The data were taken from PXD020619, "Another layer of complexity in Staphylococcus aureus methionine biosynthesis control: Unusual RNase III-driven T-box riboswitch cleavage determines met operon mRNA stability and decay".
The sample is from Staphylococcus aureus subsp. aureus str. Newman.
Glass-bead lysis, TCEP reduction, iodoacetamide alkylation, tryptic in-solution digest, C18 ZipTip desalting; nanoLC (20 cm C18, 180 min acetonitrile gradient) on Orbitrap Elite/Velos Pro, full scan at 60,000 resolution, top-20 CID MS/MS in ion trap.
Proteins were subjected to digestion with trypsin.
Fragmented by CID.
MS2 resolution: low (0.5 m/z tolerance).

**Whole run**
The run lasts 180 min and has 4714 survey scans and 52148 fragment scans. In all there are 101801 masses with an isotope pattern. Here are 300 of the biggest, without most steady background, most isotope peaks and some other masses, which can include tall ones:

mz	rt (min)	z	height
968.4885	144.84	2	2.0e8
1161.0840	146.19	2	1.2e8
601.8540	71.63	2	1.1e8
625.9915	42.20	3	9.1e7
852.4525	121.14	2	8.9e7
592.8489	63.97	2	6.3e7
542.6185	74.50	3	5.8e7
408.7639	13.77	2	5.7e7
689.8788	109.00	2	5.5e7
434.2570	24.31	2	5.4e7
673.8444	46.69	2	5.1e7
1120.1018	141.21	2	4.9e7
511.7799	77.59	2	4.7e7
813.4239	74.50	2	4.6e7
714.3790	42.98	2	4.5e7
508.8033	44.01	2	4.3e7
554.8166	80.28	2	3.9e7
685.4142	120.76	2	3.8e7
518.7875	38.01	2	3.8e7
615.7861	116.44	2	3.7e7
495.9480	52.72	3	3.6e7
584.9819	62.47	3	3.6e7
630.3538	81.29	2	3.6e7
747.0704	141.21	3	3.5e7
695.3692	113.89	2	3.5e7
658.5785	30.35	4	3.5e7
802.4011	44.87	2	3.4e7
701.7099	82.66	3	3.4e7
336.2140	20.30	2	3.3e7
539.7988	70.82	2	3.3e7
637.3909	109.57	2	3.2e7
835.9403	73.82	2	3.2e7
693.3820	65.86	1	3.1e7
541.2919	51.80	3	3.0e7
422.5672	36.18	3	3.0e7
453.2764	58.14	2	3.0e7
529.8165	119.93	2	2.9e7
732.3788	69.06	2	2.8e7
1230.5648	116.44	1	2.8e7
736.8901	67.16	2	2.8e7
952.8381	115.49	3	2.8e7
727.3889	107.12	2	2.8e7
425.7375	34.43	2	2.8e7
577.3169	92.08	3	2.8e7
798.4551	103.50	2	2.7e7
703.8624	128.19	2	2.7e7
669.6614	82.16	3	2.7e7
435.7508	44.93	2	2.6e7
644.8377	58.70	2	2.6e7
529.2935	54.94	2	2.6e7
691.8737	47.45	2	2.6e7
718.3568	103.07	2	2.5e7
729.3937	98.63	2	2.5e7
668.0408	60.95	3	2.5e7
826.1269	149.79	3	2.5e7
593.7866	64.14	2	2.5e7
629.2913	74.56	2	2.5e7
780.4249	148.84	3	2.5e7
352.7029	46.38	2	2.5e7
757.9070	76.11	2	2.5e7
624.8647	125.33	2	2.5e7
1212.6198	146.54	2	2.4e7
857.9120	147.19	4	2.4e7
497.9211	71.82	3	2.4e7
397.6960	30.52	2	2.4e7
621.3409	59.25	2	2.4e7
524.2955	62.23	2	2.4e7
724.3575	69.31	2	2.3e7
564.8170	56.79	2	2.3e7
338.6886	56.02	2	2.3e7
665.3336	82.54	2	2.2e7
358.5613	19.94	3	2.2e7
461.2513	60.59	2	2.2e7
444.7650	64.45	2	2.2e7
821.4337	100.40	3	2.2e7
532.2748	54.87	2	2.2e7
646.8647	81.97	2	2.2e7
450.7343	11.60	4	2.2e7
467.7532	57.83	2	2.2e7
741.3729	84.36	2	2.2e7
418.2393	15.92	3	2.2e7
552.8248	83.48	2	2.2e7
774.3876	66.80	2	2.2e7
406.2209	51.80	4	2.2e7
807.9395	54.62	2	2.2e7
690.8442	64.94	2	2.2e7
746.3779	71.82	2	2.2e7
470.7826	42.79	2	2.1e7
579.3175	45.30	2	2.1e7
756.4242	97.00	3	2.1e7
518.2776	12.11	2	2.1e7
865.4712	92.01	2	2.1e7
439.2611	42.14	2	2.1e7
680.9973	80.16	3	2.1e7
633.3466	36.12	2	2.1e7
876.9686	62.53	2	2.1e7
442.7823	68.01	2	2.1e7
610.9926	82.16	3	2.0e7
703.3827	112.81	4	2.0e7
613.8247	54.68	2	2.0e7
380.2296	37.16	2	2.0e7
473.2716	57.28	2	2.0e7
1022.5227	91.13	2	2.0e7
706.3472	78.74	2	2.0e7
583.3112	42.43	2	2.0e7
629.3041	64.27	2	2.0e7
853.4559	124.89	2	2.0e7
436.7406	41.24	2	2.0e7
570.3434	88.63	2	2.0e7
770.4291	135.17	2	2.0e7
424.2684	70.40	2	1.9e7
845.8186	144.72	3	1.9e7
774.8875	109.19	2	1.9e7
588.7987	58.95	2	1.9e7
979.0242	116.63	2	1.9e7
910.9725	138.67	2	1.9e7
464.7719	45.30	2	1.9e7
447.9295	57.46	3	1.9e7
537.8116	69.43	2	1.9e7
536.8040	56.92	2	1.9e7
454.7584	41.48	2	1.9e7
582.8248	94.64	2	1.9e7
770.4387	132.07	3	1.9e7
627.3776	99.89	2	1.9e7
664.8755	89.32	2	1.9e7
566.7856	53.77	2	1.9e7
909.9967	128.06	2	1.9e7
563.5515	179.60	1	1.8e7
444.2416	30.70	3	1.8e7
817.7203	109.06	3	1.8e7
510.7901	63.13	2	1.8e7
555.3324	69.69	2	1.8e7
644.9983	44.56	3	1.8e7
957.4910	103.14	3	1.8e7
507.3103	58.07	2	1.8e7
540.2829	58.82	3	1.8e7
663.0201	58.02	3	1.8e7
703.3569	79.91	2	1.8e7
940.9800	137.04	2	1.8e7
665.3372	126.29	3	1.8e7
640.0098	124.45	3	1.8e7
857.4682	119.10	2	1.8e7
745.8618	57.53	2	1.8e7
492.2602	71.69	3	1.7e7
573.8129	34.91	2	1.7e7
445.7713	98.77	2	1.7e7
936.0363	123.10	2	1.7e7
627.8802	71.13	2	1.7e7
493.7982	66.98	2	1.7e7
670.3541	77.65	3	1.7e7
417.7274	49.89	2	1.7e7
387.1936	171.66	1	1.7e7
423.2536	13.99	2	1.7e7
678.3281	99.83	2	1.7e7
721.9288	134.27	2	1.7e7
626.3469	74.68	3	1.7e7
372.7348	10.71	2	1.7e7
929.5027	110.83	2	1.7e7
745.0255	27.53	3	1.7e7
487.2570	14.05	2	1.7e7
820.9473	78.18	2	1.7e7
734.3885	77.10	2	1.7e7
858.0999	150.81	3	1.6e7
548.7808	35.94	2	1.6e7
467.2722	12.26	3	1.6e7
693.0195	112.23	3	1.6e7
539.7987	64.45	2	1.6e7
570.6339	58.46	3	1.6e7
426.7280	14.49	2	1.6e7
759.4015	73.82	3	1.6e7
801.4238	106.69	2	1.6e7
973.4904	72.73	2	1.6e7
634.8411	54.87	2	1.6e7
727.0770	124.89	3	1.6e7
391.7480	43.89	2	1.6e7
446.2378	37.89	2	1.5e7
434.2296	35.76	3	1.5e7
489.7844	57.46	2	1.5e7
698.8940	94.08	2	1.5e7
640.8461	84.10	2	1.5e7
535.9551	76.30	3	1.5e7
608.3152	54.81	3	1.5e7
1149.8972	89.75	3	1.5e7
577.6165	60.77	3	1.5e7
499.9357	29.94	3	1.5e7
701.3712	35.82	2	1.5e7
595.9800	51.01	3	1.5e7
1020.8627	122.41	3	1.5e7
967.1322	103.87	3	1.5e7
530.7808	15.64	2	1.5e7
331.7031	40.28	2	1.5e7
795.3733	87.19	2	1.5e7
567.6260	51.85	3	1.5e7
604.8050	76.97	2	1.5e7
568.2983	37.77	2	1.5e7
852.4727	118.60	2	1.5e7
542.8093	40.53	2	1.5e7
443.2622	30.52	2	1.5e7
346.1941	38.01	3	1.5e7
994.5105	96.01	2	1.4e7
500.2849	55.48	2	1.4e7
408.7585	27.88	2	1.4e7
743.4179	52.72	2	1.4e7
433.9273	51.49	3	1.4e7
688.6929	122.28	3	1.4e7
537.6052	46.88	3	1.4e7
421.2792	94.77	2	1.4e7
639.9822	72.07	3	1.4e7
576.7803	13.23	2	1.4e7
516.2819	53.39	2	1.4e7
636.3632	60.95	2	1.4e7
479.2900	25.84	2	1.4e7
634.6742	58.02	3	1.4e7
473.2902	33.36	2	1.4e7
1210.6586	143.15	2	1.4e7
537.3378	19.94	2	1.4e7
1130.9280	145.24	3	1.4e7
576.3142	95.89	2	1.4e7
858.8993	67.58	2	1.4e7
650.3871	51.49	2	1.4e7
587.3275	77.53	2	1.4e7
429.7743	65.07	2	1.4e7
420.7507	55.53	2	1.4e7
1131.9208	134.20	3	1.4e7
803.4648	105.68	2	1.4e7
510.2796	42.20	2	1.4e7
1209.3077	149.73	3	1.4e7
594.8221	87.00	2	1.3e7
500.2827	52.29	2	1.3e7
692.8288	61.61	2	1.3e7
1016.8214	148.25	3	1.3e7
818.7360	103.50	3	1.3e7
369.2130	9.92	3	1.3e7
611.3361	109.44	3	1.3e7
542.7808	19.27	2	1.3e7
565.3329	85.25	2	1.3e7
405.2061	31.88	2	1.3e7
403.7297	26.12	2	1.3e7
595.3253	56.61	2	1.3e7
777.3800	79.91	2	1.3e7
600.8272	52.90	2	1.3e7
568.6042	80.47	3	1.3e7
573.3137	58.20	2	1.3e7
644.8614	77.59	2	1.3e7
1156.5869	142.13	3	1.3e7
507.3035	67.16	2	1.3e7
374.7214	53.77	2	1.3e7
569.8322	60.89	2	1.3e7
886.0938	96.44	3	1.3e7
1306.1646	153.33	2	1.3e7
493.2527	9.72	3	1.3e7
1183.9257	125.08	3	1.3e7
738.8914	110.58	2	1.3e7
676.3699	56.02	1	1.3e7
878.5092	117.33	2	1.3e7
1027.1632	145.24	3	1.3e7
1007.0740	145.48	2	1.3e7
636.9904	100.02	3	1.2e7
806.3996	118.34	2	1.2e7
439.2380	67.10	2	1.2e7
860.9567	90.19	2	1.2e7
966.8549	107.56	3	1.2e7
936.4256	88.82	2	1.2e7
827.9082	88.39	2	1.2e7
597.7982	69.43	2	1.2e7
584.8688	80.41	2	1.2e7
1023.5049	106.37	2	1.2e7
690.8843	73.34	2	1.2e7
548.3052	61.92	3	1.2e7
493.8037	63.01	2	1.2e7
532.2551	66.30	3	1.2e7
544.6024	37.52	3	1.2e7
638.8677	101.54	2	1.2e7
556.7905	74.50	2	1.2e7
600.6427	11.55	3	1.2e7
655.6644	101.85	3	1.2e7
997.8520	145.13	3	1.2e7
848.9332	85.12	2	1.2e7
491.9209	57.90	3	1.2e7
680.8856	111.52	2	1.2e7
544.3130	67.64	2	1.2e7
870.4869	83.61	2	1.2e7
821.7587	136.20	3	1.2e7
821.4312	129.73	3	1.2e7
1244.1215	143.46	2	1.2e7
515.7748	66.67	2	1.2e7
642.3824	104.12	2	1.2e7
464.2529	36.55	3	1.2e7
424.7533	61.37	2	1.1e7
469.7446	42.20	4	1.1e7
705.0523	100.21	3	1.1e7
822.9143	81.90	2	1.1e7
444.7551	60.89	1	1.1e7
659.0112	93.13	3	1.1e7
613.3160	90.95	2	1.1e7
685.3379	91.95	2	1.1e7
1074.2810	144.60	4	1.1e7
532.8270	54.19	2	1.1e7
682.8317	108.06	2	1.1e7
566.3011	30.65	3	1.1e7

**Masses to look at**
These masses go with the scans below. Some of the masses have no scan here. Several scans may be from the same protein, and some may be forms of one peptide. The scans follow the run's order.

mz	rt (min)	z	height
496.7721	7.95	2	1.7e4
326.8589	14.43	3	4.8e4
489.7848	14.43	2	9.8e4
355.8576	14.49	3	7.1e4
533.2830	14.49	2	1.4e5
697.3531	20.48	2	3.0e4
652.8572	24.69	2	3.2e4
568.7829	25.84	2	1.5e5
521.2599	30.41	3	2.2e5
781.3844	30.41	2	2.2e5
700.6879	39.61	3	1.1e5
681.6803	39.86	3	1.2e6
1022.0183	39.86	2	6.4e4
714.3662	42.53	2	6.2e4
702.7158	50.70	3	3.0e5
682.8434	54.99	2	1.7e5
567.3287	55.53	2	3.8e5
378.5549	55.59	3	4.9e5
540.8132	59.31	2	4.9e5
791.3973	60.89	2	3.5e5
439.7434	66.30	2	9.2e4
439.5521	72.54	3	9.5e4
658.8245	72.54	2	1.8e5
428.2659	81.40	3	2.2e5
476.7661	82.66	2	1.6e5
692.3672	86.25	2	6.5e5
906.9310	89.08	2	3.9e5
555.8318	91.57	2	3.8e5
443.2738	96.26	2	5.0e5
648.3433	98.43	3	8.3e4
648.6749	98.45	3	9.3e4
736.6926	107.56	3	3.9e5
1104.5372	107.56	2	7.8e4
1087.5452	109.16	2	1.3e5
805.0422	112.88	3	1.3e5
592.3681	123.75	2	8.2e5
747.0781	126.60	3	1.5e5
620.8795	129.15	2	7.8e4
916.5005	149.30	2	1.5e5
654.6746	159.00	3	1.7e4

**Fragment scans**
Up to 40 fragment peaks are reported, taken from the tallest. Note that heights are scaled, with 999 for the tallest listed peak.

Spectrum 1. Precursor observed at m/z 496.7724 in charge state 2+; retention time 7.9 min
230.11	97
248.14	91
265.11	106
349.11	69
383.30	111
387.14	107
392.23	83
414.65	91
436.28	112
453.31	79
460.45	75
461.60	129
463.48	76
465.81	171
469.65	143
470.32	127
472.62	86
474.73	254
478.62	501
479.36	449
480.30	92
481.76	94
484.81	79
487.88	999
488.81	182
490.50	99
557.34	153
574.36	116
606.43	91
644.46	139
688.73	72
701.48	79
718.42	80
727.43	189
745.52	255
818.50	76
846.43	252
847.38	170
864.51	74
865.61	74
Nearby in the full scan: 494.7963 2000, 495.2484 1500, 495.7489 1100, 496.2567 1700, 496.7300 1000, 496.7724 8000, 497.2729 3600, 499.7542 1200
Assignments:
248.14	y2
349.11	y3
436.28	y4
606.43	y6
387.14	b3
557.34	b5
644.46	b6
745.52	b7
846.43	b8
718.42	y7-NH3
727.43	b7-H2O
230.11	a2 or y2-H2O
487.88	precursor-H2O 2+
847.38	b8 isotope
Likeliest peptide: RTEGISTTK, probability 99%
Protein: Glycerol-3-phosphate cytidylyltransferase (tagD, A0A0H3KBB7)

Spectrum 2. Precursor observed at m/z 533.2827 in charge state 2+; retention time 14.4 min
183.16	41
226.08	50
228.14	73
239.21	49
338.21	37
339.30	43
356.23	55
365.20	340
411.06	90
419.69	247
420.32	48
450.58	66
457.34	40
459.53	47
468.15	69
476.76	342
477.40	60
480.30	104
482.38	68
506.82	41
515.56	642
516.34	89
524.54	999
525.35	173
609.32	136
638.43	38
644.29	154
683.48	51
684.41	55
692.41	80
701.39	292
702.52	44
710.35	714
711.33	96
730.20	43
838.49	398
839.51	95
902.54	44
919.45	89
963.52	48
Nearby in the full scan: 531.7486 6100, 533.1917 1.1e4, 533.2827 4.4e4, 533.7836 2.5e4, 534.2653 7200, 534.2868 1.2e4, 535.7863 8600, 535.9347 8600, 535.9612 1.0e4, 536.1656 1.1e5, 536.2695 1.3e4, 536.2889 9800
Assignments:
365.20	y3
480.30	y4
609.32	y5
710.35	y6
838.49	y7
419.69	y7 2+
476.76	y8 2+
228.14	b2
356.23	b3
457.34	b4
701.39	b6
919.45	b8
692.41	y6-H2O
338.21	b3-H2O
339.30	b3-NH3
683.48	b6-H2O
684.41	b6-NH3
902.54	b8-NH3
524.54	precursor-H2O 2+
702.52	b6 isotope
711.33	y6 isotope
839.51	y7 isotope
Likeliest peptide: LNKTEDFAK, probability 99%
Protein: Cytidylate kinase (cmk, A6QH26)

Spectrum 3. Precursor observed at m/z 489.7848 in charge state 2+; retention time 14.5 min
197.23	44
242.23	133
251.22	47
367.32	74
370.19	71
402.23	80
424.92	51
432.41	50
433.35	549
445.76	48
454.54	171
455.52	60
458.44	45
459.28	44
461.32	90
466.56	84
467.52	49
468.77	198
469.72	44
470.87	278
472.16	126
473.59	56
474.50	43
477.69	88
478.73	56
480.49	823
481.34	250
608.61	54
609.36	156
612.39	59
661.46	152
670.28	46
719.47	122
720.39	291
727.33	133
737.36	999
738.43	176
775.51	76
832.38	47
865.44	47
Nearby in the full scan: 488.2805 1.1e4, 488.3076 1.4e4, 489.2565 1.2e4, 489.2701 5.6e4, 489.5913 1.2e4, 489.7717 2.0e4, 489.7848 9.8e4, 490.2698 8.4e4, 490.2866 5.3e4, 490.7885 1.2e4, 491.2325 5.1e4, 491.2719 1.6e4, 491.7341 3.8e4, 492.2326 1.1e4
Assignments:
367.32	y3
609.36	y5
737.36	y6
865.44	y7
433.35	y7 2+
242.23	b2
370.19	b3
612.39	b5
775.51	b6
832.38	b7
719.47	y6-H2O
720.39	y6-NH3
738.43	y6 isotope
Likeliest peptide: IKQELYGK, probability 99%
Protein: Glycerol-3-phosphate cytidylyltransferase (tagD, A0A0H3KBB7)

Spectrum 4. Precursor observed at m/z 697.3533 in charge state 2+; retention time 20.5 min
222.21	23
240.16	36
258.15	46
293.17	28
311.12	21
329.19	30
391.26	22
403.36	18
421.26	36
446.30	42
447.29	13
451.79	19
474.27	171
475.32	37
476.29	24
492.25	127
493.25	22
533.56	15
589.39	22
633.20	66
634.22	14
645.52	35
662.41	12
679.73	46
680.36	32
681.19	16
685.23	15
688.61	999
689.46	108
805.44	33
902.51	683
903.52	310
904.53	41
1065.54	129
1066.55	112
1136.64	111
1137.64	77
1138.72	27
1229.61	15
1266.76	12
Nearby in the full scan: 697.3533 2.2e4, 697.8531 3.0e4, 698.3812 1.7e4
Assignments:
476.29	y5
902.51	y9
1065.54	y10
1136.64	y11
329.19	b3
492.25	b4
240.16	b2-H2O
311.12	b3-H2O
474.27	b4-H2O
1229.61	b12-H2O
688.61	precursor-H2O 2+
493.25	b4 isotope
903.52	y9 isotope
1137.64	y11 isotope
Likeliest peptide: EKAYPSELSGGQK, probability 99%
Protein: ABC transporter ATP-binding protein (NWMN_0780, A0A0H3K7P8)

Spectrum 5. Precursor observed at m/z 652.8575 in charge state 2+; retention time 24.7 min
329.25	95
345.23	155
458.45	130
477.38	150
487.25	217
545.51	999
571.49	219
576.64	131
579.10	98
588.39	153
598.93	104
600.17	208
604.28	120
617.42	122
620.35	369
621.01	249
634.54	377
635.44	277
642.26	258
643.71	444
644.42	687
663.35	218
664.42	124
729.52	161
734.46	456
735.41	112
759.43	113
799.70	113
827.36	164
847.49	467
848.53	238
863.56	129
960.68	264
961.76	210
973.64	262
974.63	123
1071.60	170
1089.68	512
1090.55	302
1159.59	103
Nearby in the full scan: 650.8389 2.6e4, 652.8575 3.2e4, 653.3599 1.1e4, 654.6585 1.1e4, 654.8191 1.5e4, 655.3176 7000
Assignments:
477.38	y4
663.35	y6
734.46	y7
847.49	y8
960.68	y9
1089.68	y10
545.51	y10 2+
345.23	b3
458.45	b4
571.49	b5
729.52	b7
1071.60	b10
643.71	precursor-H2O 2+
664.42	y6 isotope
735.41	y7 isotope
848.53	y8 isotope
1090.55	y10 isotope
Likeliest peptide: SKEILASVNESK, probability 99%
Protein: Nuclease SbcCD subunit C (sbcC, A6QGP8)

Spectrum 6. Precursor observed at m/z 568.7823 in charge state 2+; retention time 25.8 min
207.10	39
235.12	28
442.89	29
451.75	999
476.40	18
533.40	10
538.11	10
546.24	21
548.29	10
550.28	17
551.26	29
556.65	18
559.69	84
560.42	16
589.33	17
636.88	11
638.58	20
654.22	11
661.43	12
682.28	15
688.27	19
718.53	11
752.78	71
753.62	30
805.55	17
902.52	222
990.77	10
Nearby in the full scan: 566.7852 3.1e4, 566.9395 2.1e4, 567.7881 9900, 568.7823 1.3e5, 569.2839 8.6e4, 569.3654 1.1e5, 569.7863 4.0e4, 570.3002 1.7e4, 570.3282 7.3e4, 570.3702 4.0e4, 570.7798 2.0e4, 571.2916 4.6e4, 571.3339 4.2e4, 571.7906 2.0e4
Assignments:
902.52	y9
451.75	y9 2+
235.12	b2
442.89	y9-H2O 2+
207.10	a2
559.69	precursor-H2O 2+
Likeliest peptide: AYPSELSGGQK, probability 99%
Protein: ABC transporter ATP-binding protein (NWMN_0780, A0A0H3K7P8)

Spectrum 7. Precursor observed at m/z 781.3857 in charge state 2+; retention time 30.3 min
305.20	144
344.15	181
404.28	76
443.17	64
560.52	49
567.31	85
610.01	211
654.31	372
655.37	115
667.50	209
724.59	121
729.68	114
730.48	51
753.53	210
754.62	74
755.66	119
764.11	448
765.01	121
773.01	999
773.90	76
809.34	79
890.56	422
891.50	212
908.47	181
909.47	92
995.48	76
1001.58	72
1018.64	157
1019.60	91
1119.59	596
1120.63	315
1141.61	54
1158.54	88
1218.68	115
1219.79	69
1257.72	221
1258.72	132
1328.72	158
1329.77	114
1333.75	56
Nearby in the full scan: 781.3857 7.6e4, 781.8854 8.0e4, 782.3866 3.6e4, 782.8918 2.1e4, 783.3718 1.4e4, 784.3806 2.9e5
Assignments:
305.20	y3
404.28	y4
567.31	y5
753.53	y7
890.56	y8
1018.64	y9
1119.59	y10
560.52	y10 2+
1218.68	y11
610.01	y11 2+
1333.75	y12
667.50	y12 2+
724.59	y13 2+
344.15	b3
443.17	b4
809.34	b7
908.47	b8
995.48	b9
1158.54	b10
1257.72	b11
1328.72	b12
1001.58	y9-NH3
1141.61	b10-NH3
654.31	y6 or b6-H2O
754.62	y7 isotope
891.50	y8 isotope
909.47	b8 isotope
1019.60	y9 isotope
1120.63	y10 isotope
1219.79	y11 isotope
1258.72	b11 isotope
1329.77	b12 isotope
Likeliest peptide: NNDVTQHVSYVASK, probability 99%
Protein: Cytidylate kinase (cmk, A6QH26)

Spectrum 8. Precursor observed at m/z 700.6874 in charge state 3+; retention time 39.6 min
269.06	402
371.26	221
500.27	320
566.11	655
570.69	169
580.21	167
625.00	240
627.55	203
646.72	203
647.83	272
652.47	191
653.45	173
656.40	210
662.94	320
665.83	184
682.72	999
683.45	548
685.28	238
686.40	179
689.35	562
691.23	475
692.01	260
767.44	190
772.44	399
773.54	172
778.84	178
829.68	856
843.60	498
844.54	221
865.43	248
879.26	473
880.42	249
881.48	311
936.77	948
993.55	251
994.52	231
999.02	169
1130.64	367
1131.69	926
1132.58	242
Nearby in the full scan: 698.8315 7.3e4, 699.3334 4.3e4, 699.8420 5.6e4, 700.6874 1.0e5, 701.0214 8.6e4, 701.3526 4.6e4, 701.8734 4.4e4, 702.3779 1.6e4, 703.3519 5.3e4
Compared with scan 7, the neutral mass is about 538.28 Da heavier. Shifted by that mass, divided by the ion's charge: scan 7's y3 to 843.60 (y7 here), y10 2+ to 829.68 (y14 2+ here), y11 2+ to 879.26 (y15 2+ here), y12 2+ to 936.77 (y16 2+ here), y13 2+ to 993.55 (y17 2+ here).
Assignments:
371.26	y3
500.27	y4
685.28	y5
772.44	y6
843.60	y7
646.72	y11 2+
778.84	y13 2+
829.68	y14 2+
879.26	y15 2+
936.77	y16 2+
625.00	y16 3+
993.55	y17 2+
662.94	y17 3+
580.21	b10 2+
865.43	b15 2+
570.69	b10-H2O 2+
773.54	y6 isotope
844.54	y7 isotope
Likeliest peptide: NNDVTQHVSYVASK[Carbamidomethyl]EPVR, probability 70%
Protein: Cytidylate kinase (cmk, A6QH26), if the peptide is right

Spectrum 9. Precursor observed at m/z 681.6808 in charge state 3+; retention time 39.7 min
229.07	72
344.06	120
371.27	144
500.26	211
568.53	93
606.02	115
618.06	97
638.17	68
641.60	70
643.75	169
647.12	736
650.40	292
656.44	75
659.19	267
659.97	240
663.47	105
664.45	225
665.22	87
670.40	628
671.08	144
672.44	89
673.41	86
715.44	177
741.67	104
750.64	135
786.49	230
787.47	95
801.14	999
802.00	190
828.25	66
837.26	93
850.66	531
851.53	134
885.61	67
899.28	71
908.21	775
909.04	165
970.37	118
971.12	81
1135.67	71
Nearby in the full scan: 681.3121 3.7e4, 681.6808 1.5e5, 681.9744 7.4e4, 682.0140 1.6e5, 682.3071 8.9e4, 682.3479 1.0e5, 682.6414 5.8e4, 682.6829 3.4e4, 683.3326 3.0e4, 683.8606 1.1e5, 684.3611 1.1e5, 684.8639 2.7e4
Relative to scan 7, the neutral mass is about 481.26 Da heavier. Shared peaks include scan 7's b3. Moved by the same mass, divided by the ion's charge: scan 7's y3 to 786.49 (y7 here), y10 2+ to 801.14 (y14 2+ here), y11 2+ to 850.66 (y15 2+ here), y12 2+ to 908.21 (y16 2+ here).
Assignments:
371.27	y3
500.26	y4
715.44	y6
786.49	y7
1135.67	y10
568.53	y10 2+
618.06	y11 2+
750.64	y13 2+
801.14	y14 2+
850.66	y15 2+
908.21	y16 2+
606.02	y16 3+
643.75	y17 3+
229.07	b2
344.06	b3
672.44	b6
837.26	b15 2+
787.47	y7 isotope
Likeliest peptide: NNDVTQHVSYVASKEPVR, probability 99%
Protein: Cytidylate kinase (cmk, A6QH26)

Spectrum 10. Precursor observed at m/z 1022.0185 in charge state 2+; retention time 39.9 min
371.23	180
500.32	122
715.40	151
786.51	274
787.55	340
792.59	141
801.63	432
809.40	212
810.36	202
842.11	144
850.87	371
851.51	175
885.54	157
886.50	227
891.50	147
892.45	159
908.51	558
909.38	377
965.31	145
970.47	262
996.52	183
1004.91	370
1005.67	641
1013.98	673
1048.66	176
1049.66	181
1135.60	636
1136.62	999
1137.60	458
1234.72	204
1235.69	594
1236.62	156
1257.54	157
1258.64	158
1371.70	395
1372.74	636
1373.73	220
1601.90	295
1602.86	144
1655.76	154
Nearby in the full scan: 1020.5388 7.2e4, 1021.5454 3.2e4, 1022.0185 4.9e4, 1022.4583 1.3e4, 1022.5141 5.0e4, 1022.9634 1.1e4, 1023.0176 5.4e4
The same neutral mass as scan 9, in a different charge state and at about the same time. Recurring here: that scan's y3, y4, y6, y7, y10 and y15 2+.
Assignments:
371.23	y3
500.32	y4
715.40	y6
786.51	y7
885.54	y8
1048.66	y9
1135.60	y10
1234.72	y11
1371.70	y12
850.87	y15 2+
965.31	y17 2+
809.40	b7
908.51	b8
1257.54	b11
891.50	b8-NH3
1655.76	b15-NH3
1013.98	precursor-NH3 2+
909.38	b8 isotope
Likeliest peptide: NNDVTQHVSYVASKEPVR, probability 99%
Protein: Cytidylate kinase (cmk, A6QH26)

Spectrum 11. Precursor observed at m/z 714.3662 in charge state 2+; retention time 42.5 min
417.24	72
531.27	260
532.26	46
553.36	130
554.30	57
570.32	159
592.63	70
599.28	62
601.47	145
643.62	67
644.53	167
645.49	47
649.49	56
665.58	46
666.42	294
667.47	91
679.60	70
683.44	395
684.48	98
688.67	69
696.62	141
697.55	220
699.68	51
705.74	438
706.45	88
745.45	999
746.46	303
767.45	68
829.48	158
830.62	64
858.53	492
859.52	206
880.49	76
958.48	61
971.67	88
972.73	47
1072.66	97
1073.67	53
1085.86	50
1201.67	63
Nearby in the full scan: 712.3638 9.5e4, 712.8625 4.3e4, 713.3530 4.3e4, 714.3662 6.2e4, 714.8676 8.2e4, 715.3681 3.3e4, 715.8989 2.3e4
Assignments:
417.24	y3
531.27	y4
644.53	y5
829.48	y7
958.48	y8
1072.66	y9
1201.67	y10
601.47	y10 2+
599.28	b5
767.45	b7-NH3
880.49	b8-NH3
705.74	precursor-H2O 2+
532.26	y4 isotope
645.49	y5 isotope
830.62	y7 isotope
1073.67	y9 isotope
Likeliest peptide: LLENENALNNQR, probability 99%
Protein: Nuclease SbcCD subunit C (sbcC, A6QGP8)

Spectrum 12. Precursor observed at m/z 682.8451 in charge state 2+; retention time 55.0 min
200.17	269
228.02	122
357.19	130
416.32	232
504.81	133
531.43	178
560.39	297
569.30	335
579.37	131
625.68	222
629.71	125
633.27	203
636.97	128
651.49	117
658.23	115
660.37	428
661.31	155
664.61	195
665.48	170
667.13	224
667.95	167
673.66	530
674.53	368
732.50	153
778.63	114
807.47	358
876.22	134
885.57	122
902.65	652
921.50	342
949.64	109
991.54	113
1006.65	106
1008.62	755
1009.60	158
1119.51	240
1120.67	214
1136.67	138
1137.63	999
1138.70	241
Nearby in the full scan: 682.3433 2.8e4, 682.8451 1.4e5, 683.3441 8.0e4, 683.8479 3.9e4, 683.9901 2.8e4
Assignments:
416.32	y3
531.43	y4
660.37	y5
807.47	y6
921.50	y7
1008.62	y8
504.81	y8 2+
1137.63	y9
569.30	y9 2+
228.02	b2
357.19	b3
991.54	y8-NH3
200.17	a2
673.66	precursor-H2O 2+
661.31	y5 isotope
1009.60	y8 isotope
1138.70	y9 isotope
Likeliest peptide: [Carbamidomethyl]-GIESNFEDLKR, probability 80%
Protein: Cytidylate kinase (cmk, A6QH26), if the peptide is right

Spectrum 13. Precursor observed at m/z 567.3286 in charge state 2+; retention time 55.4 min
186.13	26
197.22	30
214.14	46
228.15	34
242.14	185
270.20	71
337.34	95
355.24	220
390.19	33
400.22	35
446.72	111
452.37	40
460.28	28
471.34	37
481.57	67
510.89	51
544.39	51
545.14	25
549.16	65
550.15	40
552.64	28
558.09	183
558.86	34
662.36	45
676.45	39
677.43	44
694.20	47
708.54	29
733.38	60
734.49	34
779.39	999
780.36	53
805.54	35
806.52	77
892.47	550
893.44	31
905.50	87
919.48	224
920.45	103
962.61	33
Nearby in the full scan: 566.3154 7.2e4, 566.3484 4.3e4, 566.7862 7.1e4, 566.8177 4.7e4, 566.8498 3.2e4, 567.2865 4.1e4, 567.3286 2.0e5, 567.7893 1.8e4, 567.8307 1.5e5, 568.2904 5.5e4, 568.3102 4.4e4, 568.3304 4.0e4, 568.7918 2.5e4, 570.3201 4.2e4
Assignments:
779.39	y6
390.19	y6 2+
892.47	y7
446.72	y7 2+
510.89	y8 2+
242.14	b2
355.24	b3
452.37	b4
337.34	b3-H2O
214.14	a2
558.09	precursor-H2O 2+
780.36	y6 isotope
893.44	y7 isotope
Likeliest peptide: LKLPMNYVR, probability 99%
Protein: Orotate phosphoribosyltransferase (pyrE, P65916)

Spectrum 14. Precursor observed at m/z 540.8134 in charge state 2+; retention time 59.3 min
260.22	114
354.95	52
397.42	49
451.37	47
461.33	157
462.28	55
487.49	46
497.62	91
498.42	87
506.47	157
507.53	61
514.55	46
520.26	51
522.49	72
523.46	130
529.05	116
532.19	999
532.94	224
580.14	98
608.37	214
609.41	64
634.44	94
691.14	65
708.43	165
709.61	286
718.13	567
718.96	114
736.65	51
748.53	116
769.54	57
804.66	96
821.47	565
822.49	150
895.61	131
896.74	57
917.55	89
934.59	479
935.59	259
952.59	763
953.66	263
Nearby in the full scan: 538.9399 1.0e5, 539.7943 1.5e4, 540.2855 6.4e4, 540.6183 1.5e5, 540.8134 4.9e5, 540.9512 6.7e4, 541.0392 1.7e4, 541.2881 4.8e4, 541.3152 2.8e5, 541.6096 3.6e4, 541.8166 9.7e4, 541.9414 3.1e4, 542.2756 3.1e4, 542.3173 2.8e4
Assignments:
260.22	y2
487.49	y4
634.44	y5
748.53	y6
895.61	y7
952.59	y8
708.43	b6
821.47	b7
934.59	b8
917.55	b8-NH3
532.19	precursor-H2O 2+
822.49	b7 isotope
896.74	y7 isotope
953.66	y8 isotope
Likeliest peptide: KGFNFNIIK, probability 99%
Protein: Uncharacterized protein (NWMN_0576, A0A0H3K7A0)

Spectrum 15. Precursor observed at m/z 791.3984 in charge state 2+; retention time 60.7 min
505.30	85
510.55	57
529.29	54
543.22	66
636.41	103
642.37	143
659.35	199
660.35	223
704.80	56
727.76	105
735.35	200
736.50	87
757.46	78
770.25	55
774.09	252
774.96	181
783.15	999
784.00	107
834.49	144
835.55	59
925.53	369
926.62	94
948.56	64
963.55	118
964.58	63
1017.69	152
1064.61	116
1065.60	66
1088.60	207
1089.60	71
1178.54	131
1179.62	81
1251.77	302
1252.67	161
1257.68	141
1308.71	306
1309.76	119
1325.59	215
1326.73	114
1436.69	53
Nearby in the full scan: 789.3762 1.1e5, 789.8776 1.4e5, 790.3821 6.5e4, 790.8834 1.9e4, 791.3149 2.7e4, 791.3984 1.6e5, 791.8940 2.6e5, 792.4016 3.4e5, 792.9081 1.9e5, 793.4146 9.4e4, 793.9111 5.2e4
Assignments: nothing assigned
Likeliest peptide: unidentified

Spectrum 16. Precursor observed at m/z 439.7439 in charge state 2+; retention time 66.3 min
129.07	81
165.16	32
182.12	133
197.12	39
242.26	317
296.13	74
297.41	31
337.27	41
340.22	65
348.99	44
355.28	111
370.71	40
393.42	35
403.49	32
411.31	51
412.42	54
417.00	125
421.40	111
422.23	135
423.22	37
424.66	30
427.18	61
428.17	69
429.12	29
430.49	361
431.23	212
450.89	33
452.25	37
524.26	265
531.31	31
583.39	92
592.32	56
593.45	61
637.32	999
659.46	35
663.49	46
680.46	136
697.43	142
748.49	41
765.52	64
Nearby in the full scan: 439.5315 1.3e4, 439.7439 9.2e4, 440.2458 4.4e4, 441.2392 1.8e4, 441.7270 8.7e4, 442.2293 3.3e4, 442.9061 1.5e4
Relative to scan 13, this peptide measures about 255.17 Da lighter. The peaks in common include that scan's b2, b3 and b4. Moved by the same mass: that scan's y6 to 524.26 (y4 here), y7 to 637.32 (y5 here).
Assignments:
182.12	y1
296.13	y2
427.18	y3
524.26	y4
637.32	y5
765.52	y6
242.26	b2
355.28	b3
452.25	b4
583.39	b5
697.43	b6
337.27	b3-H2O
680.46	b6-NH3
430.49	precursor-H2O 2+
Likeliest peptide: LKLPMNY, probability 99%
Protein: Orotate phosphoribosyltransferase (pyrE, P65916)

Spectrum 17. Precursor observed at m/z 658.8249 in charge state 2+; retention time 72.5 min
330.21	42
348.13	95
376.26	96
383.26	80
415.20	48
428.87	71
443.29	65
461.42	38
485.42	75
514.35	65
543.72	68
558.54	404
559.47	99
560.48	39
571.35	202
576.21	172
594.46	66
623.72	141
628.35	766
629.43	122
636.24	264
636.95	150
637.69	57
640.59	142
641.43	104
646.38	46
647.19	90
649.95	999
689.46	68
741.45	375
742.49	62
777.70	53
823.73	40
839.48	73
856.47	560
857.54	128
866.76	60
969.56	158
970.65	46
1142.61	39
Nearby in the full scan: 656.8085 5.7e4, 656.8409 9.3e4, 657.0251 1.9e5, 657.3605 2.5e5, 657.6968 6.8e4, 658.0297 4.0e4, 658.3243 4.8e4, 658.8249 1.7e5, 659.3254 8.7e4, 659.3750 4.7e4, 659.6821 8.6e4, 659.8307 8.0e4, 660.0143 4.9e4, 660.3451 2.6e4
Assignments:
383.26	y3
514.35	y4
571.35	y5
628.35	y6
741.45	y7
856.47	y8
428.87	y8 2+
969.56	y9
485.42	y9 2+
594.46	y11 2+
348.13	b3
461.42	b4
576.21	b5
689.46	b6
1142.61	b11
839.48	y8-NH3
330.21	b3-H2O
443.29	b4-H2O
649.95	precursor-H2O 2+
629.43	y6 isotope
742.49	y7 isotope
857.54	y8 isotope
970.65	y9 isotope
Likeliest peptide: EAFIDIGGMHAR, probability 99%
Protein: Uncharacterized protein (NWMN_0576, A0A0H3K7A0)

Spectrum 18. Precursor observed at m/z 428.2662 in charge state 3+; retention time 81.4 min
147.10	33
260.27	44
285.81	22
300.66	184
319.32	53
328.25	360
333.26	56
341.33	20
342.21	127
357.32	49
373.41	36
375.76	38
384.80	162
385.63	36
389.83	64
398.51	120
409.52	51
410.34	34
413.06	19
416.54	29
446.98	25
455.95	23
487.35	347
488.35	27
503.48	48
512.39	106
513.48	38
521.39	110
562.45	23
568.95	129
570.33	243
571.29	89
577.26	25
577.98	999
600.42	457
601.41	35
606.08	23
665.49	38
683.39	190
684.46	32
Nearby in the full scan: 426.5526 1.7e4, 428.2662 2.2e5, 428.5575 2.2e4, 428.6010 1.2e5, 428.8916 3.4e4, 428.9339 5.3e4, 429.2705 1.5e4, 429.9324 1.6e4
Assignments:
147.10	y1
260.27	y2
373.41	y3
487.35	y4
600.42	y5
300.66	y5 2+
357.32	y6 2+
521.39	y9 2+
577.98	y10 2+
570.33	b6
285.81	b6 2+
683.39	b7
342.21	b7 2+
455.95	b9 2+
512.39	b10 2+ or y9-H2O 2+
568.95	b11 2+ or y10-H2O 2+
488.35	y4 isotope
571.29	b6 isotope
601.41	y5 isotope
684.46	b7 isotope
Likeliest peptide: GAIRDGLINLIK, probability 50% or GAIRDGLINIIK, probability 50%
The I/L forms fit the peaks equally well.
Protein: Orotate phosphoribosyltransferase (pyrE, P65916)

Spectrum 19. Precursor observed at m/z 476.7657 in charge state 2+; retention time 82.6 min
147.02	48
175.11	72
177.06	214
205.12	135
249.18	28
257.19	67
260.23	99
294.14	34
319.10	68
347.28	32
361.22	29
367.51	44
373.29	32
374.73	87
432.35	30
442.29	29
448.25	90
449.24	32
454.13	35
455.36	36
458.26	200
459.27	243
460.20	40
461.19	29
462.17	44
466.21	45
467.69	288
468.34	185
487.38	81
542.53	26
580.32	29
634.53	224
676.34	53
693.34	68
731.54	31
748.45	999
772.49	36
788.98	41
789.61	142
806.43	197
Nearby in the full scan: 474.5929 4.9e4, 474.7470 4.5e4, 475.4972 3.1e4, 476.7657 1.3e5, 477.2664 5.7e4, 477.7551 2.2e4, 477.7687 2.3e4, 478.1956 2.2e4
Relative to scan 14, this peptide measures about 128.10 Da lighter. The peaks in common include scan 14's y2, y4, y5 and y6. Shifted by that mass: that scan's b6 to 580.32 (b5 here), b7 to 693.34 (b6 here), b8 to 806.43 (b7 here).
Assignments:
147.02	y1
260.23	y2
373.29	y3
487.38	y4
634.53	y5
748.45	y6
374.73	y6 2+
205.12	b2
319.10	b3
466.21	b4
580.32	b5
693.34	b6
806.43	b7
676.34	b6-NH3
177.06	a2
448.25	b4-H2O or y7 2+
467.69	precursor-H2O 2+
Likeliest peptide: GFNFNIIK, probability 99%
Protein: Uncharacterized protein (NWMN_0576, A0A0H3K7A0)

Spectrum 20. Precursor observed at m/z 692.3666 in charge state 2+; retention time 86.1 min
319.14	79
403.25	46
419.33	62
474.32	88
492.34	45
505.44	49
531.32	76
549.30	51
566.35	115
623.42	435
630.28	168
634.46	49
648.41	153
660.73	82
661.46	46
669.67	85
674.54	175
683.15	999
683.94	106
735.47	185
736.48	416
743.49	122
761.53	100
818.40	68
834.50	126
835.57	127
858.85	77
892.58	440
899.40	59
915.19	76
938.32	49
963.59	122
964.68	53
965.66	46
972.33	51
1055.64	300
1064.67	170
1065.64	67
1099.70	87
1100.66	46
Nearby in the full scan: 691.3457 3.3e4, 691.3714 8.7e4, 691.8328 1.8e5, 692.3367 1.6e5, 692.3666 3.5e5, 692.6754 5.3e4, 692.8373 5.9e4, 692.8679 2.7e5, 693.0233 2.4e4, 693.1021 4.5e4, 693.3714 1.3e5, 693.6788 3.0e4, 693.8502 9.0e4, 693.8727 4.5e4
Assignments:
419.33	y5
566.35	y6
623.42	y7
736.48	y8
835.57	y9
892.58	y10
1055.64	y11
492.34	b5
648.41	b7
761.53	b8
474.32	b5-H2O
531.32	b6-H2O
743.49	b8-H2O
683.15	precursor-H2O 2+
Likeliest peptide: AGSIYGVIGFSGAGK, probability 99%
Protein: ABC transporter ATP-binding protein (NWMN_0780, A0A0H3K7P8)

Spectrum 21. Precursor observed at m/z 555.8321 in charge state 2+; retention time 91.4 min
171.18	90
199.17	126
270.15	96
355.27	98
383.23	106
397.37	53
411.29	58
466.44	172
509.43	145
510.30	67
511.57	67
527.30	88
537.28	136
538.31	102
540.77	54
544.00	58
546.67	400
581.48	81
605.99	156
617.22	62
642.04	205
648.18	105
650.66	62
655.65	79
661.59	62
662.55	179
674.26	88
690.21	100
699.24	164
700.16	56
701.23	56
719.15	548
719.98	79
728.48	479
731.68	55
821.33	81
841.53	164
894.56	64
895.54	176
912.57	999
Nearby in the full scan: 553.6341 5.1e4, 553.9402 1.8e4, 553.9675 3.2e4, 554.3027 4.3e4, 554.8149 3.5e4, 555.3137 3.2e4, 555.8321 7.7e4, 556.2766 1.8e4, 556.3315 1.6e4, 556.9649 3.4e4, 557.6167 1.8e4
Assignments:
581.48	y5
728.48	y6
841.53	y7
912.57	y8
199.17	b2
270.15	b3
383.23	b4
894.56	y8-H2O
895.54	y8-NH3
171.18	a2
355.27	a4
546.67	precursor-H2O 2+
Likeliest peptide: VVAIFTYGLK, probability 80%
Protein: Orotate phosphoribosyltransferase (pyrE, P65916), if the peptide is right

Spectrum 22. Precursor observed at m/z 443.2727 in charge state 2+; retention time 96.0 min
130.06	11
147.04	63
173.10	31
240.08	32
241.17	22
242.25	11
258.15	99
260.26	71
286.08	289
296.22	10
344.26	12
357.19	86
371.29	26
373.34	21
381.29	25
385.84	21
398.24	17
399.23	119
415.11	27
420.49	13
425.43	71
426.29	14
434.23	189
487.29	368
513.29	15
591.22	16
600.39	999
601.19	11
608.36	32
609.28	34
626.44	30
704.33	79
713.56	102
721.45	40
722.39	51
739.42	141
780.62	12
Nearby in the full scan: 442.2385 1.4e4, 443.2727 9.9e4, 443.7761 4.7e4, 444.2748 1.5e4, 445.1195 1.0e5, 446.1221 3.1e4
Assignments:
147.04	y1
260.26	y2
373.34	y3
487.29	y4
600.39	y5
713.56	y6
357.19	y6 2+
385.84	y7 2+
173.10	b2
286.08	b3
399.23	b4
513.29	b5
626.44	b6
739.42	b7
381.29	b4-H2O
608.36	b6-H2O
609.28	b6-NH3
721.45	b7-H2O
722.39	b7-NH3
258.15	a3
371.29	a4
434.23	precursor-H2O 2+
Likeliest peptide: DGLINLIK, probability 50% or DGLINIIK, probability 50%
The I/L forms fit the peaks equally well.
Protein: Orotate phosphoribosyltransferase (pyrE, P65916)

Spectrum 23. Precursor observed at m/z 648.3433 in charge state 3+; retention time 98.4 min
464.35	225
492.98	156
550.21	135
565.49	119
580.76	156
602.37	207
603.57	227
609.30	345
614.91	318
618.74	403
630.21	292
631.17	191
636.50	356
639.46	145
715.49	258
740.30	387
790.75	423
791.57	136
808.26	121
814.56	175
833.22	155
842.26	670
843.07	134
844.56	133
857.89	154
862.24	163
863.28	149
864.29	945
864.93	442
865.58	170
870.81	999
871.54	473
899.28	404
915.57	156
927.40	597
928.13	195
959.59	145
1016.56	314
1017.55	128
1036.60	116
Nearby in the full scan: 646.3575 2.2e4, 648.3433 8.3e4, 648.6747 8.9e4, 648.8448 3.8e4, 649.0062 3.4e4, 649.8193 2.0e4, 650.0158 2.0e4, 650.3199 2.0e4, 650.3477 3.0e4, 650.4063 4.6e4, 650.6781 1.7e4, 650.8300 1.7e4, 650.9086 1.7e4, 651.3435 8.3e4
Assignments:
602.37	y5
715.49	y6
844.56	y7
959.59	y8
1016.56	y9
565.49	y10 2+
915.57	y16 2+
814.56	b7
927.40	b8
464.35	b8 2+
492.98	b9 2+
550.21	b10 2+
614.91	b11 2+
842.26	b15 2+
899.28	b16 2+
1017.55	y9 isotope
Likeliest peptide: LRTEGEQLGDELNDLIK, probability 50% or LRTEGEQLGDEINDLIK, probability 50%
The I/L forms fit the peaks equally well.
Protein: Nuclease SbcCD subunit C (sbcC, A6QGP8)

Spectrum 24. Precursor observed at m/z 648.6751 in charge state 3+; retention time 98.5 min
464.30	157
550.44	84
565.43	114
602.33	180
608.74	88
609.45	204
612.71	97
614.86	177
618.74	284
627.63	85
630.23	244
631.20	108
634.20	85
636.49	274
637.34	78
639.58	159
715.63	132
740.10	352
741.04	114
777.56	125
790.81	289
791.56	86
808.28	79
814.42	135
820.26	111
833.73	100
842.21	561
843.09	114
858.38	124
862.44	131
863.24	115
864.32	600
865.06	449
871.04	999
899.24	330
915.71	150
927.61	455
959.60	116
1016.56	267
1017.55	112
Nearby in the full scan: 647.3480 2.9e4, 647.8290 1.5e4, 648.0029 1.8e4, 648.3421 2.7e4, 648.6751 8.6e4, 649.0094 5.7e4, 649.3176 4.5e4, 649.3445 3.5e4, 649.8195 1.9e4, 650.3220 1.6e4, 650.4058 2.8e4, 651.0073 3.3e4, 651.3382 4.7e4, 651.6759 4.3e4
Assignments:
602.33	y5
715.63	y6
959.60	y8
1016.56	y9
565.43	y10 2+
915.71	y16 2+
814.42	b7
927.61	b8
464.30	b8 2+
550.44	b10 2+
614.86	b11 2+
842.21	b15 2+
899.24	b16 2+
1017.55	y9 isotope
Likeliest peptide: LRTEGEQLGDELNDLIK selected as M+1, probability 50% or LRTEGEQLGDEINDLIK selected as M+1, probability 50%
The I/L forms fit the peaks equally well.
Protein: Nuclease SbcCD subunit C (sbcC, A6QGP8)

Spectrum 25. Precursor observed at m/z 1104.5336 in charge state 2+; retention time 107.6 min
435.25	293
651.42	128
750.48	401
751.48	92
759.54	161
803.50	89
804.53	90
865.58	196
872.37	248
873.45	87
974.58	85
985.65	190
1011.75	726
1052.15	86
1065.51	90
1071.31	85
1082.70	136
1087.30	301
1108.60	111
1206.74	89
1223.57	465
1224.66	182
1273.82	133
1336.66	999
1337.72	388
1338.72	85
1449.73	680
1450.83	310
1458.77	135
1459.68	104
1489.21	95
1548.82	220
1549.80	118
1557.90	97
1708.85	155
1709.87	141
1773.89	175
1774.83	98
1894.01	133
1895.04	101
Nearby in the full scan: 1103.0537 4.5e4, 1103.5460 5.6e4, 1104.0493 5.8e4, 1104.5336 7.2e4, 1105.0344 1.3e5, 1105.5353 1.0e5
Assignments:
435.25	y3
651.42	y5
750.48	y6
865.58	y7
1108.60	y9
1223.57	y10
1336.66	y11
1449.73	y12
1548.82	y13
1708.85	y14
1894.01	y16
1011.75	y17 2+
759.54	b7
872.37	b8
985.65	b9
1458.77	b13
1557.90	b14
1773.89	b16
1082.70	b10-H2O
751.48	y6 isotope
873.45	b8 isotope
1224.66	y10 isotope
1337.72	y11 isotope
1450.83	y12 isotope
1459.68	b13 isotope
1549.80	y13 isotope
1709.87	y14 isotope
1774.83	b16 isotope
1895.04	y16 isotope
Likeliest peptide: ADKGQC[Carbamidomethyl]VILDNEDVTDFLR, probability 99%
Protein: Cytidylate kinase (cmk, A6QH26)

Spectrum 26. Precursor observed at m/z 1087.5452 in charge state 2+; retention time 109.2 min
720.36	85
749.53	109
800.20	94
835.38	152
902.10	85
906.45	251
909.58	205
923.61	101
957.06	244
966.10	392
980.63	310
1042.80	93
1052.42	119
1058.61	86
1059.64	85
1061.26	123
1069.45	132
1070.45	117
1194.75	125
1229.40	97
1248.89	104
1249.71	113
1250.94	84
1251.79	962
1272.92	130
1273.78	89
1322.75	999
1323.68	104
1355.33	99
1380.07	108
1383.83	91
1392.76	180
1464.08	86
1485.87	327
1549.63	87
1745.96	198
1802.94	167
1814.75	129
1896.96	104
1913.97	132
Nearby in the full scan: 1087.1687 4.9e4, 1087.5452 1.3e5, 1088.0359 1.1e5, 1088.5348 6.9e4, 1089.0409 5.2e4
Assignments:
749.53	y6
909.58	y7
980.63	y8
1194.75	y10
1251.79	y11
1322.75	y12
1485.87	y13
1745.96	y15
1802.94	y16
902.10	y16 2+
966.10	y17 2+
923.61	b8
1913.97	b17
957.06	y17-H2O 2+
835.38	b7-NH3
906.45	b8-NH3
1896.96	b17-NH3
1323.68	y12 isotope
Likeliest peptide: NEQGPYYAGLTAC[Carbamidomethyl]YLLVNK, probability 90%
Protein: Uncharacterized protein (NWMN_0576, A0A0H3K7A0)

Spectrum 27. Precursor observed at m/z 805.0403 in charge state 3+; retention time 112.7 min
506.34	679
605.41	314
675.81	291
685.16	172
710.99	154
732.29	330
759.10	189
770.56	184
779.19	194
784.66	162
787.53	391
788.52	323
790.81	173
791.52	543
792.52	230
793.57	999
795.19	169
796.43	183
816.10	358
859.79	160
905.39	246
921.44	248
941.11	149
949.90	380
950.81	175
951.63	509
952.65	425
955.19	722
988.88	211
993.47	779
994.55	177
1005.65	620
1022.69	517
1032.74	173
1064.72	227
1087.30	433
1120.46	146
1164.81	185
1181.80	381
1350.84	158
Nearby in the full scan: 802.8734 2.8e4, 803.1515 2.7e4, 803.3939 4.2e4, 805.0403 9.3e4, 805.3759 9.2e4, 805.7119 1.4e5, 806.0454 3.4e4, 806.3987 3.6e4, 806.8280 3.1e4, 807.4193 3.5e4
Assignments:
506.34	y4
605.41	y5
791.52	y6
951.63	y7
1064.72	y8
993.47	y15 2+
732.29	b13 2+
905.39	b15 2+
1120.46	b19 2+
792.52	y6 isotope
Likeliest peptide: AAVEGDEAKEYWLC[Carbamidomethyl]WVTTER, probability 90%
Protein: Uncharacterized protein (NWMN_0576, A0A0H3K7A0)

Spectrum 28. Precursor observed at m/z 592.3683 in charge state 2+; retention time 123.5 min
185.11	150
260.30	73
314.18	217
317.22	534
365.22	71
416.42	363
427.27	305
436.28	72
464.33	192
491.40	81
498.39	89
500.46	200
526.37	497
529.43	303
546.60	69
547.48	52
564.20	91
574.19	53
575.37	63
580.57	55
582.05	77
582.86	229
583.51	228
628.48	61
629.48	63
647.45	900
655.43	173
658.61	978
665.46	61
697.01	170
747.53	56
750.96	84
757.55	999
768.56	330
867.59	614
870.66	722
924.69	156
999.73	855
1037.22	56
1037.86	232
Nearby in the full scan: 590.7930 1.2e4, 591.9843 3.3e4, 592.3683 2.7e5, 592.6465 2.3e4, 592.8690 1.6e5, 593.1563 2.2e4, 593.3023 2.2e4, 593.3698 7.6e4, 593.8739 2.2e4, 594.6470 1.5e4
Assignments:
260.30	y2
317.22	y3
416.42	y4
529.43	y5
658.61	y6
757.55	y7
870.66	y8
999.73	y9
500.46	y9 2+
185.11	b2
314.18	b3
427.27	b4
526.37	b5
655.43	b6
768.56	b7
867.59	b8
924.69	b9
1037.86	b10
491.40	y9-H2O 2+
498.39	a5
583.51	precursor-H2O 2+
Likeliest peptide: ALELVELVGLK, probability 99%
Protein: ABC transporter ATP-binding protein (NWMN_0780, A0A0H3K7P8)

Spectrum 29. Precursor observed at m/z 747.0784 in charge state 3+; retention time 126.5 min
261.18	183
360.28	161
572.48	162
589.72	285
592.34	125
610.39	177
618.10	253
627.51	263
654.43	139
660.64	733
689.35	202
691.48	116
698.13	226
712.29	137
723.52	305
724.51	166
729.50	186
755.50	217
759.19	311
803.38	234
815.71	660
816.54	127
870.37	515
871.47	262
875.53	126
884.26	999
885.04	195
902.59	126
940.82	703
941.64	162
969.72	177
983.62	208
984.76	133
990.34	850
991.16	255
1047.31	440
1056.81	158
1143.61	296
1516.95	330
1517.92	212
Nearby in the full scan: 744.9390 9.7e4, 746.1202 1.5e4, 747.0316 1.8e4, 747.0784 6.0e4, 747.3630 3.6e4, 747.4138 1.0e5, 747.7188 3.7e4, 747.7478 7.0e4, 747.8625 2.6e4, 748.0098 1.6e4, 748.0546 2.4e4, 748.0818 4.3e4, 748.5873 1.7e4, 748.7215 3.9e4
Assignments:
755.50	y6
870.37	y7
969.72	y8
1143.61	y10
572.48	y10 2+
1516.95	y13
759.19	y13 2+
815.71	y14 2+
884.26	y15 2+
589.72	y15 3+
940.82	y16 2+
990.34	y17 2+
660.64	y17 3+
698.13	y18 3+
261.18	b2
360.28	b3
610.39	b5
723.52	b6
983.62	b8
1047.31	b18 2+
592.34	b10 2+ or b5-H2O
724.51	b6 isotope
871.47	y7 isotope
984.76	b8 isotope
1517.92	y13 isotope
Likeliest peptide: FLVLHIPYISSVDFGKFEK, probability 99%
Protein: ABC transporter ATP-binding protein (NWMN_0780, A0A0H3K7P8)

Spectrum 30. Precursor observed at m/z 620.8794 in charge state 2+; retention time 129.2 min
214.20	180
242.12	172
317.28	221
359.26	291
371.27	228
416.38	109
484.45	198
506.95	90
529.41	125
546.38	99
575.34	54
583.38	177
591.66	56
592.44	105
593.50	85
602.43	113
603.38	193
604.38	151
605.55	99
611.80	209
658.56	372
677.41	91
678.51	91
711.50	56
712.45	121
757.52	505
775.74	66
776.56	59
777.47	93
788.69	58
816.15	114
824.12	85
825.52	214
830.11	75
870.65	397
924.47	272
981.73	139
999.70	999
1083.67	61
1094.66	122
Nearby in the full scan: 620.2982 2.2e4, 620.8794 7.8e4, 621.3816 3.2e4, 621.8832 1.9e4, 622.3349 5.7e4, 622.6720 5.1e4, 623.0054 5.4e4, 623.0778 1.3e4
Relative to scan 28, this peptide measures about 57.02 Da heavier. The peaks in common include that scan's y3, y4, y5, y6, y7, y8 and y9. Shifted by that mass: that scan's b2 to 242.12, b3 to 371.27, b4 to 484.45, b5 to 583.38, b6 to 712.45.
Assignments:
317.28	y3
416.38	y4
529.41	y5
658.56	y6
757.52	y7
870.65	y8
999.70	y9
242.12	b2
371.27	b3
484.45	b4
583.38	b5
712.45	b6
825.52	b7
924.47	b8
1094.66	b10
214.20	a2
981.73	b9 or y9-H2O
611.80	precursor-H2O 2+
Likeliest peptide: [Carbamidomethyl]-ALELVELVGLK, probability 70%
Protein: ABC transporter ATP-binding protein (NWMN_0780, A0A0H3K7P8), if the peptide is right

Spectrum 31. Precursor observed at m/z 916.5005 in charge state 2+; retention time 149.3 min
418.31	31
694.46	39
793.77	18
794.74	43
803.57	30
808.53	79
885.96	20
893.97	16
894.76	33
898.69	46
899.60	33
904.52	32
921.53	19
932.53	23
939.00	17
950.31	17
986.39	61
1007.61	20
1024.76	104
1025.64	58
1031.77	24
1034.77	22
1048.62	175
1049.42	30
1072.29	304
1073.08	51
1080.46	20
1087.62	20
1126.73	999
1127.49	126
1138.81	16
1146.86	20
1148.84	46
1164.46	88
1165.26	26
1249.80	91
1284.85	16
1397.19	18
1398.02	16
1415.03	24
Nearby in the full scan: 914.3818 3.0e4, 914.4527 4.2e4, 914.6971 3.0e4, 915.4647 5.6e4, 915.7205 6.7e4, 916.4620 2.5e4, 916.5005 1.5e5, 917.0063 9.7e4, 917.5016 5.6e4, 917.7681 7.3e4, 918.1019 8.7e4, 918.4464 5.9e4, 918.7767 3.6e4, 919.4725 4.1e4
Assignments:
418.31	y3
694.46	y5
808.53	y6
1034.77	y8
1148.84	y9
1249.80	y10
803.57	y13 2+
1024.76	b9
1138.81	b10
1415.03	b12
904.52	y7-NH3
894.76	b8-NH3
1007.61	b9-NH3
1284.85	b11-NH3
1025.64	b9 isotope
Likeliest peptide: LLQDITNLLNYIENR, probability 99%
Protein: Nuclease SbcCD subunit C (sbcC, A6QGP8)

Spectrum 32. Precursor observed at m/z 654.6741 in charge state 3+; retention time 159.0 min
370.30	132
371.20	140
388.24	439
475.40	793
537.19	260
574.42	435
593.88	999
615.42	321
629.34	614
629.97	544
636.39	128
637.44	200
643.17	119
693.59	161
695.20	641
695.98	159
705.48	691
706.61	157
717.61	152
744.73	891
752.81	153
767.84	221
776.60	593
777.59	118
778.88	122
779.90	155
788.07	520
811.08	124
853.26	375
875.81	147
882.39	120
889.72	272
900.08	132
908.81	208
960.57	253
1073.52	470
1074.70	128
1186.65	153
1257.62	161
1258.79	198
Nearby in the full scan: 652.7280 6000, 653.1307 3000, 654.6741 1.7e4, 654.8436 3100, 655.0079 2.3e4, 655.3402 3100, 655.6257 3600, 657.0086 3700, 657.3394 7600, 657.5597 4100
Assignments:
388.24	y3
475.40	y4
574.42	y5
705.48	y6
776.60	y7
889.72	y8
853.26	y15 2+
615.42	b5
960.57	b8
1073.52	b9
537.19	b9 2+
1186.65	b10
593.88	b10 2+
1257.62	b11
629.34	b11 2+
695.20	b12 2+
744.73	b13 2+
788.07	b14 2+
908.81	b16 2+
370.30	y3-H2O or b3-NH3
706.61	y6 isotope
777.59	y7 isotope
1074.70	b9 isotope
Likeliest peptide: [Carbamidomethyl]-SIEEVTDEILAMVSQIK, probability 40% or SIEE[Carbamidomethyl]VTDEILAMVSQIK, probability 10% or SIE[Carbamidomethyl]EVTDEILAMVSQIK, probability 5%
The fragments leave the site open.
Protein: Cytidylate kinase (cmk, A6QH26), if the peptide is right

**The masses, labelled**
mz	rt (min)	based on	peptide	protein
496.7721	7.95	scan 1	RTEGISTTK	tagD
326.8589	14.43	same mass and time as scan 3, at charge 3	IKQELYGK	tagD
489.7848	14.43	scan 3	IKQELYGK	tagD
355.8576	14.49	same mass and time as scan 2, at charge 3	LNKTEDFAK	cmk
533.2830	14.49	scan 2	LNKTEDFAK	cmk
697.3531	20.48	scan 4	EKAYPSELSGGQK	ABC transporter ATP-binding protein (A0A0H3K7P8)
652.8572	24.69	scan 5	SKEILASVNESK	sbcC
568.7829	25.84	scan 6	AYPSELSGGQK	ABC transporter ATP-binding protein (A0A0H3K7P8)
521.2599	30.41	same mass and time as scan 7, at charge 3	NNDVTQHVSYVASK	cmk
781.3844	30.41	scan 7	NNDVTQHVSYVASK	cmk
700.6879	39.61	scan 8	NNDVTQHVSYVASK[Carbamidomethyl]EPVR (uncertain)	cmk, if the peptide is right
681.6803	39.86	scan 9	NNDVTQHVSYVASKEPVR	cmk
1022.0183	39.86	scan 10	NNDVTQHVSYVASKEPVR	cmk
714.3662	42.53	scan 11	LLENENALNNQR	sbcC
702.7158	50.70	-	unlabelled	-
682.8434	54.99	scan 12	[Carbamidomethyl]-GIESNFEDLKR (uncertain)	cmk, if the peptide is right
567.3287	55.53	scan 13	LKLPMNYVR	pyrE
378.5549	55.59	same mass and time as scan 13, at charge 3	LKLPMNYVR	pyrE
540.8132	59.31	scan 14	KGFNFNIIK	Uncharacterized protein (A0A0H3K7A0)
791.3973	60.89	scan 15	unlabelled	-
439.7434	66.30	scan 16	LKLPMNY	pyrE
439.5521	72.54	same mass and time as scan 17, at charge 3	EAFIDIGGMHAR	Uncharacterized protein (A0A0H3K7A0)
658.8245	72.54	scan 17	EAFIDIGGMHAR	Uncharacterized protein (A0A0H3K7A0)
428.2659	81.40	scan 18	GAIRDGLINLIK (I or L uncertain)	pyrE
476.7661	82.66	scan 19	GFNFNIIK	Uncharacterized protein (A0A0H3K7A0)
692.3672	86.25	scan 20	AGSIYGVIGFSGAGK	ABC transporter ATP-binding protein (A0A0H3K7P8)
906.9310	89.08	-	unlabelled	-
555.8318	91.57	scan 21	VVAIFTYGLK (uncertain)	pyrE, if the peptide is right
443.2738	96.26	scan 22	DGLINLIK (I or L uncertain)	pyrE
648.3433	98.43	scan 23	LRTEGEQLGDELNDLIK (I or L uncertain)	sbcC
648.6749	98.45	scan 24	LRTEGEQLGDELNDLIK selected as M+1 (I or L uncertain)	sbcC
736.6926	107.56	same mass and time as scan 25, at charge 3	ADKGQC[Carbamidomethyl]VILDNEDVTDFLR	cmk
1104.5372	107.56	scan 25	ADKGQC[Carbamidomethyl]VILDNEDVTDFLR	cmk
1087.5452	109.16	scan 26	NEQGPYYAGLTAC[Carbamidomethyl]YLLVNK	Uncharacterized protein (A0A0H3K7A0)
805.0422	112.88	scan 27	AAVEGDEAKEYWLC[Carbamidomethyl]WVTTER	Uncharacterized protein (A0A0H3K7A0)
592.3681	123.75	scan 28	ALELVELVGLK	ABC transporter ATP-binding protein (A0A0H3K7P8)
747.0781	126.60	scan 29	FLVLHIPYISSVDFGKFEK	ABC transporter ATP-binding protein (A0A0H3K7P8)
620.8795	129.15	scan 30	[Carbamidomethyl]-ALELVELVGLK (uncertain)	ABC transporter ATP-binding protein (A0A0H3K7P8), if the peptide is right
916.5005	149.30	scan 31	LLQDITNLLNYIENR	sbcC
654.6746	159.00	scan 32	[Carbamidomethyl]-SIEEVTDEILAMVSQIK (only a guess)	cmk, if the peptide is right

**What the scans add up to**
- Scans 1 and 3: 2 peptides of Glycerol-3-phosphate cytidylyltransferase (tagD, A0A0H3KBB7). These scans cover residues 113-129 of its 132 residues.
- Scans 2, 7, 9, 10 and 25: 4 peptides of Cytidylate kinase (cmk, A6QH26). These scans cover residues 48-56 and 69-105 of its 219 residues. Scans 8, 12 and 32 may belong here too.
- Scans 4, 6, 20, 28 and 29: 5 peptides of ABC transporter ATP-binding protein (NWMN_0780, A0A0H3K7P8). These scans cover residues 30-44, 121-131, 134-146 and 308-326 of its 341 residues. Scan 30 may belong here too.
- Scans 5, 11, 23, 24 and 31: 4 peptides of Nuclease SbcCD subunit C (sbcC, A6QGP8). These scans cover residues 245-256, 309-323, 398-414 and 592-603 of its 1009 residues.
- Scans 13, 16, 18 and 22: 4 peptides of Orotate phosphoribosyltransferase (pyrE, P65916). These scans cover residues 48-59 and 86-94 of its 203 residues. Scan 21 may belong here too.
- Scans 14, 17, 19, 26 and 27: 5 peptides of Uncharacterized protein (NWMN_0576, A0A0H3K7A0). These scans cover residues 10-18, 49-60 and 74-112 of its 173 residues.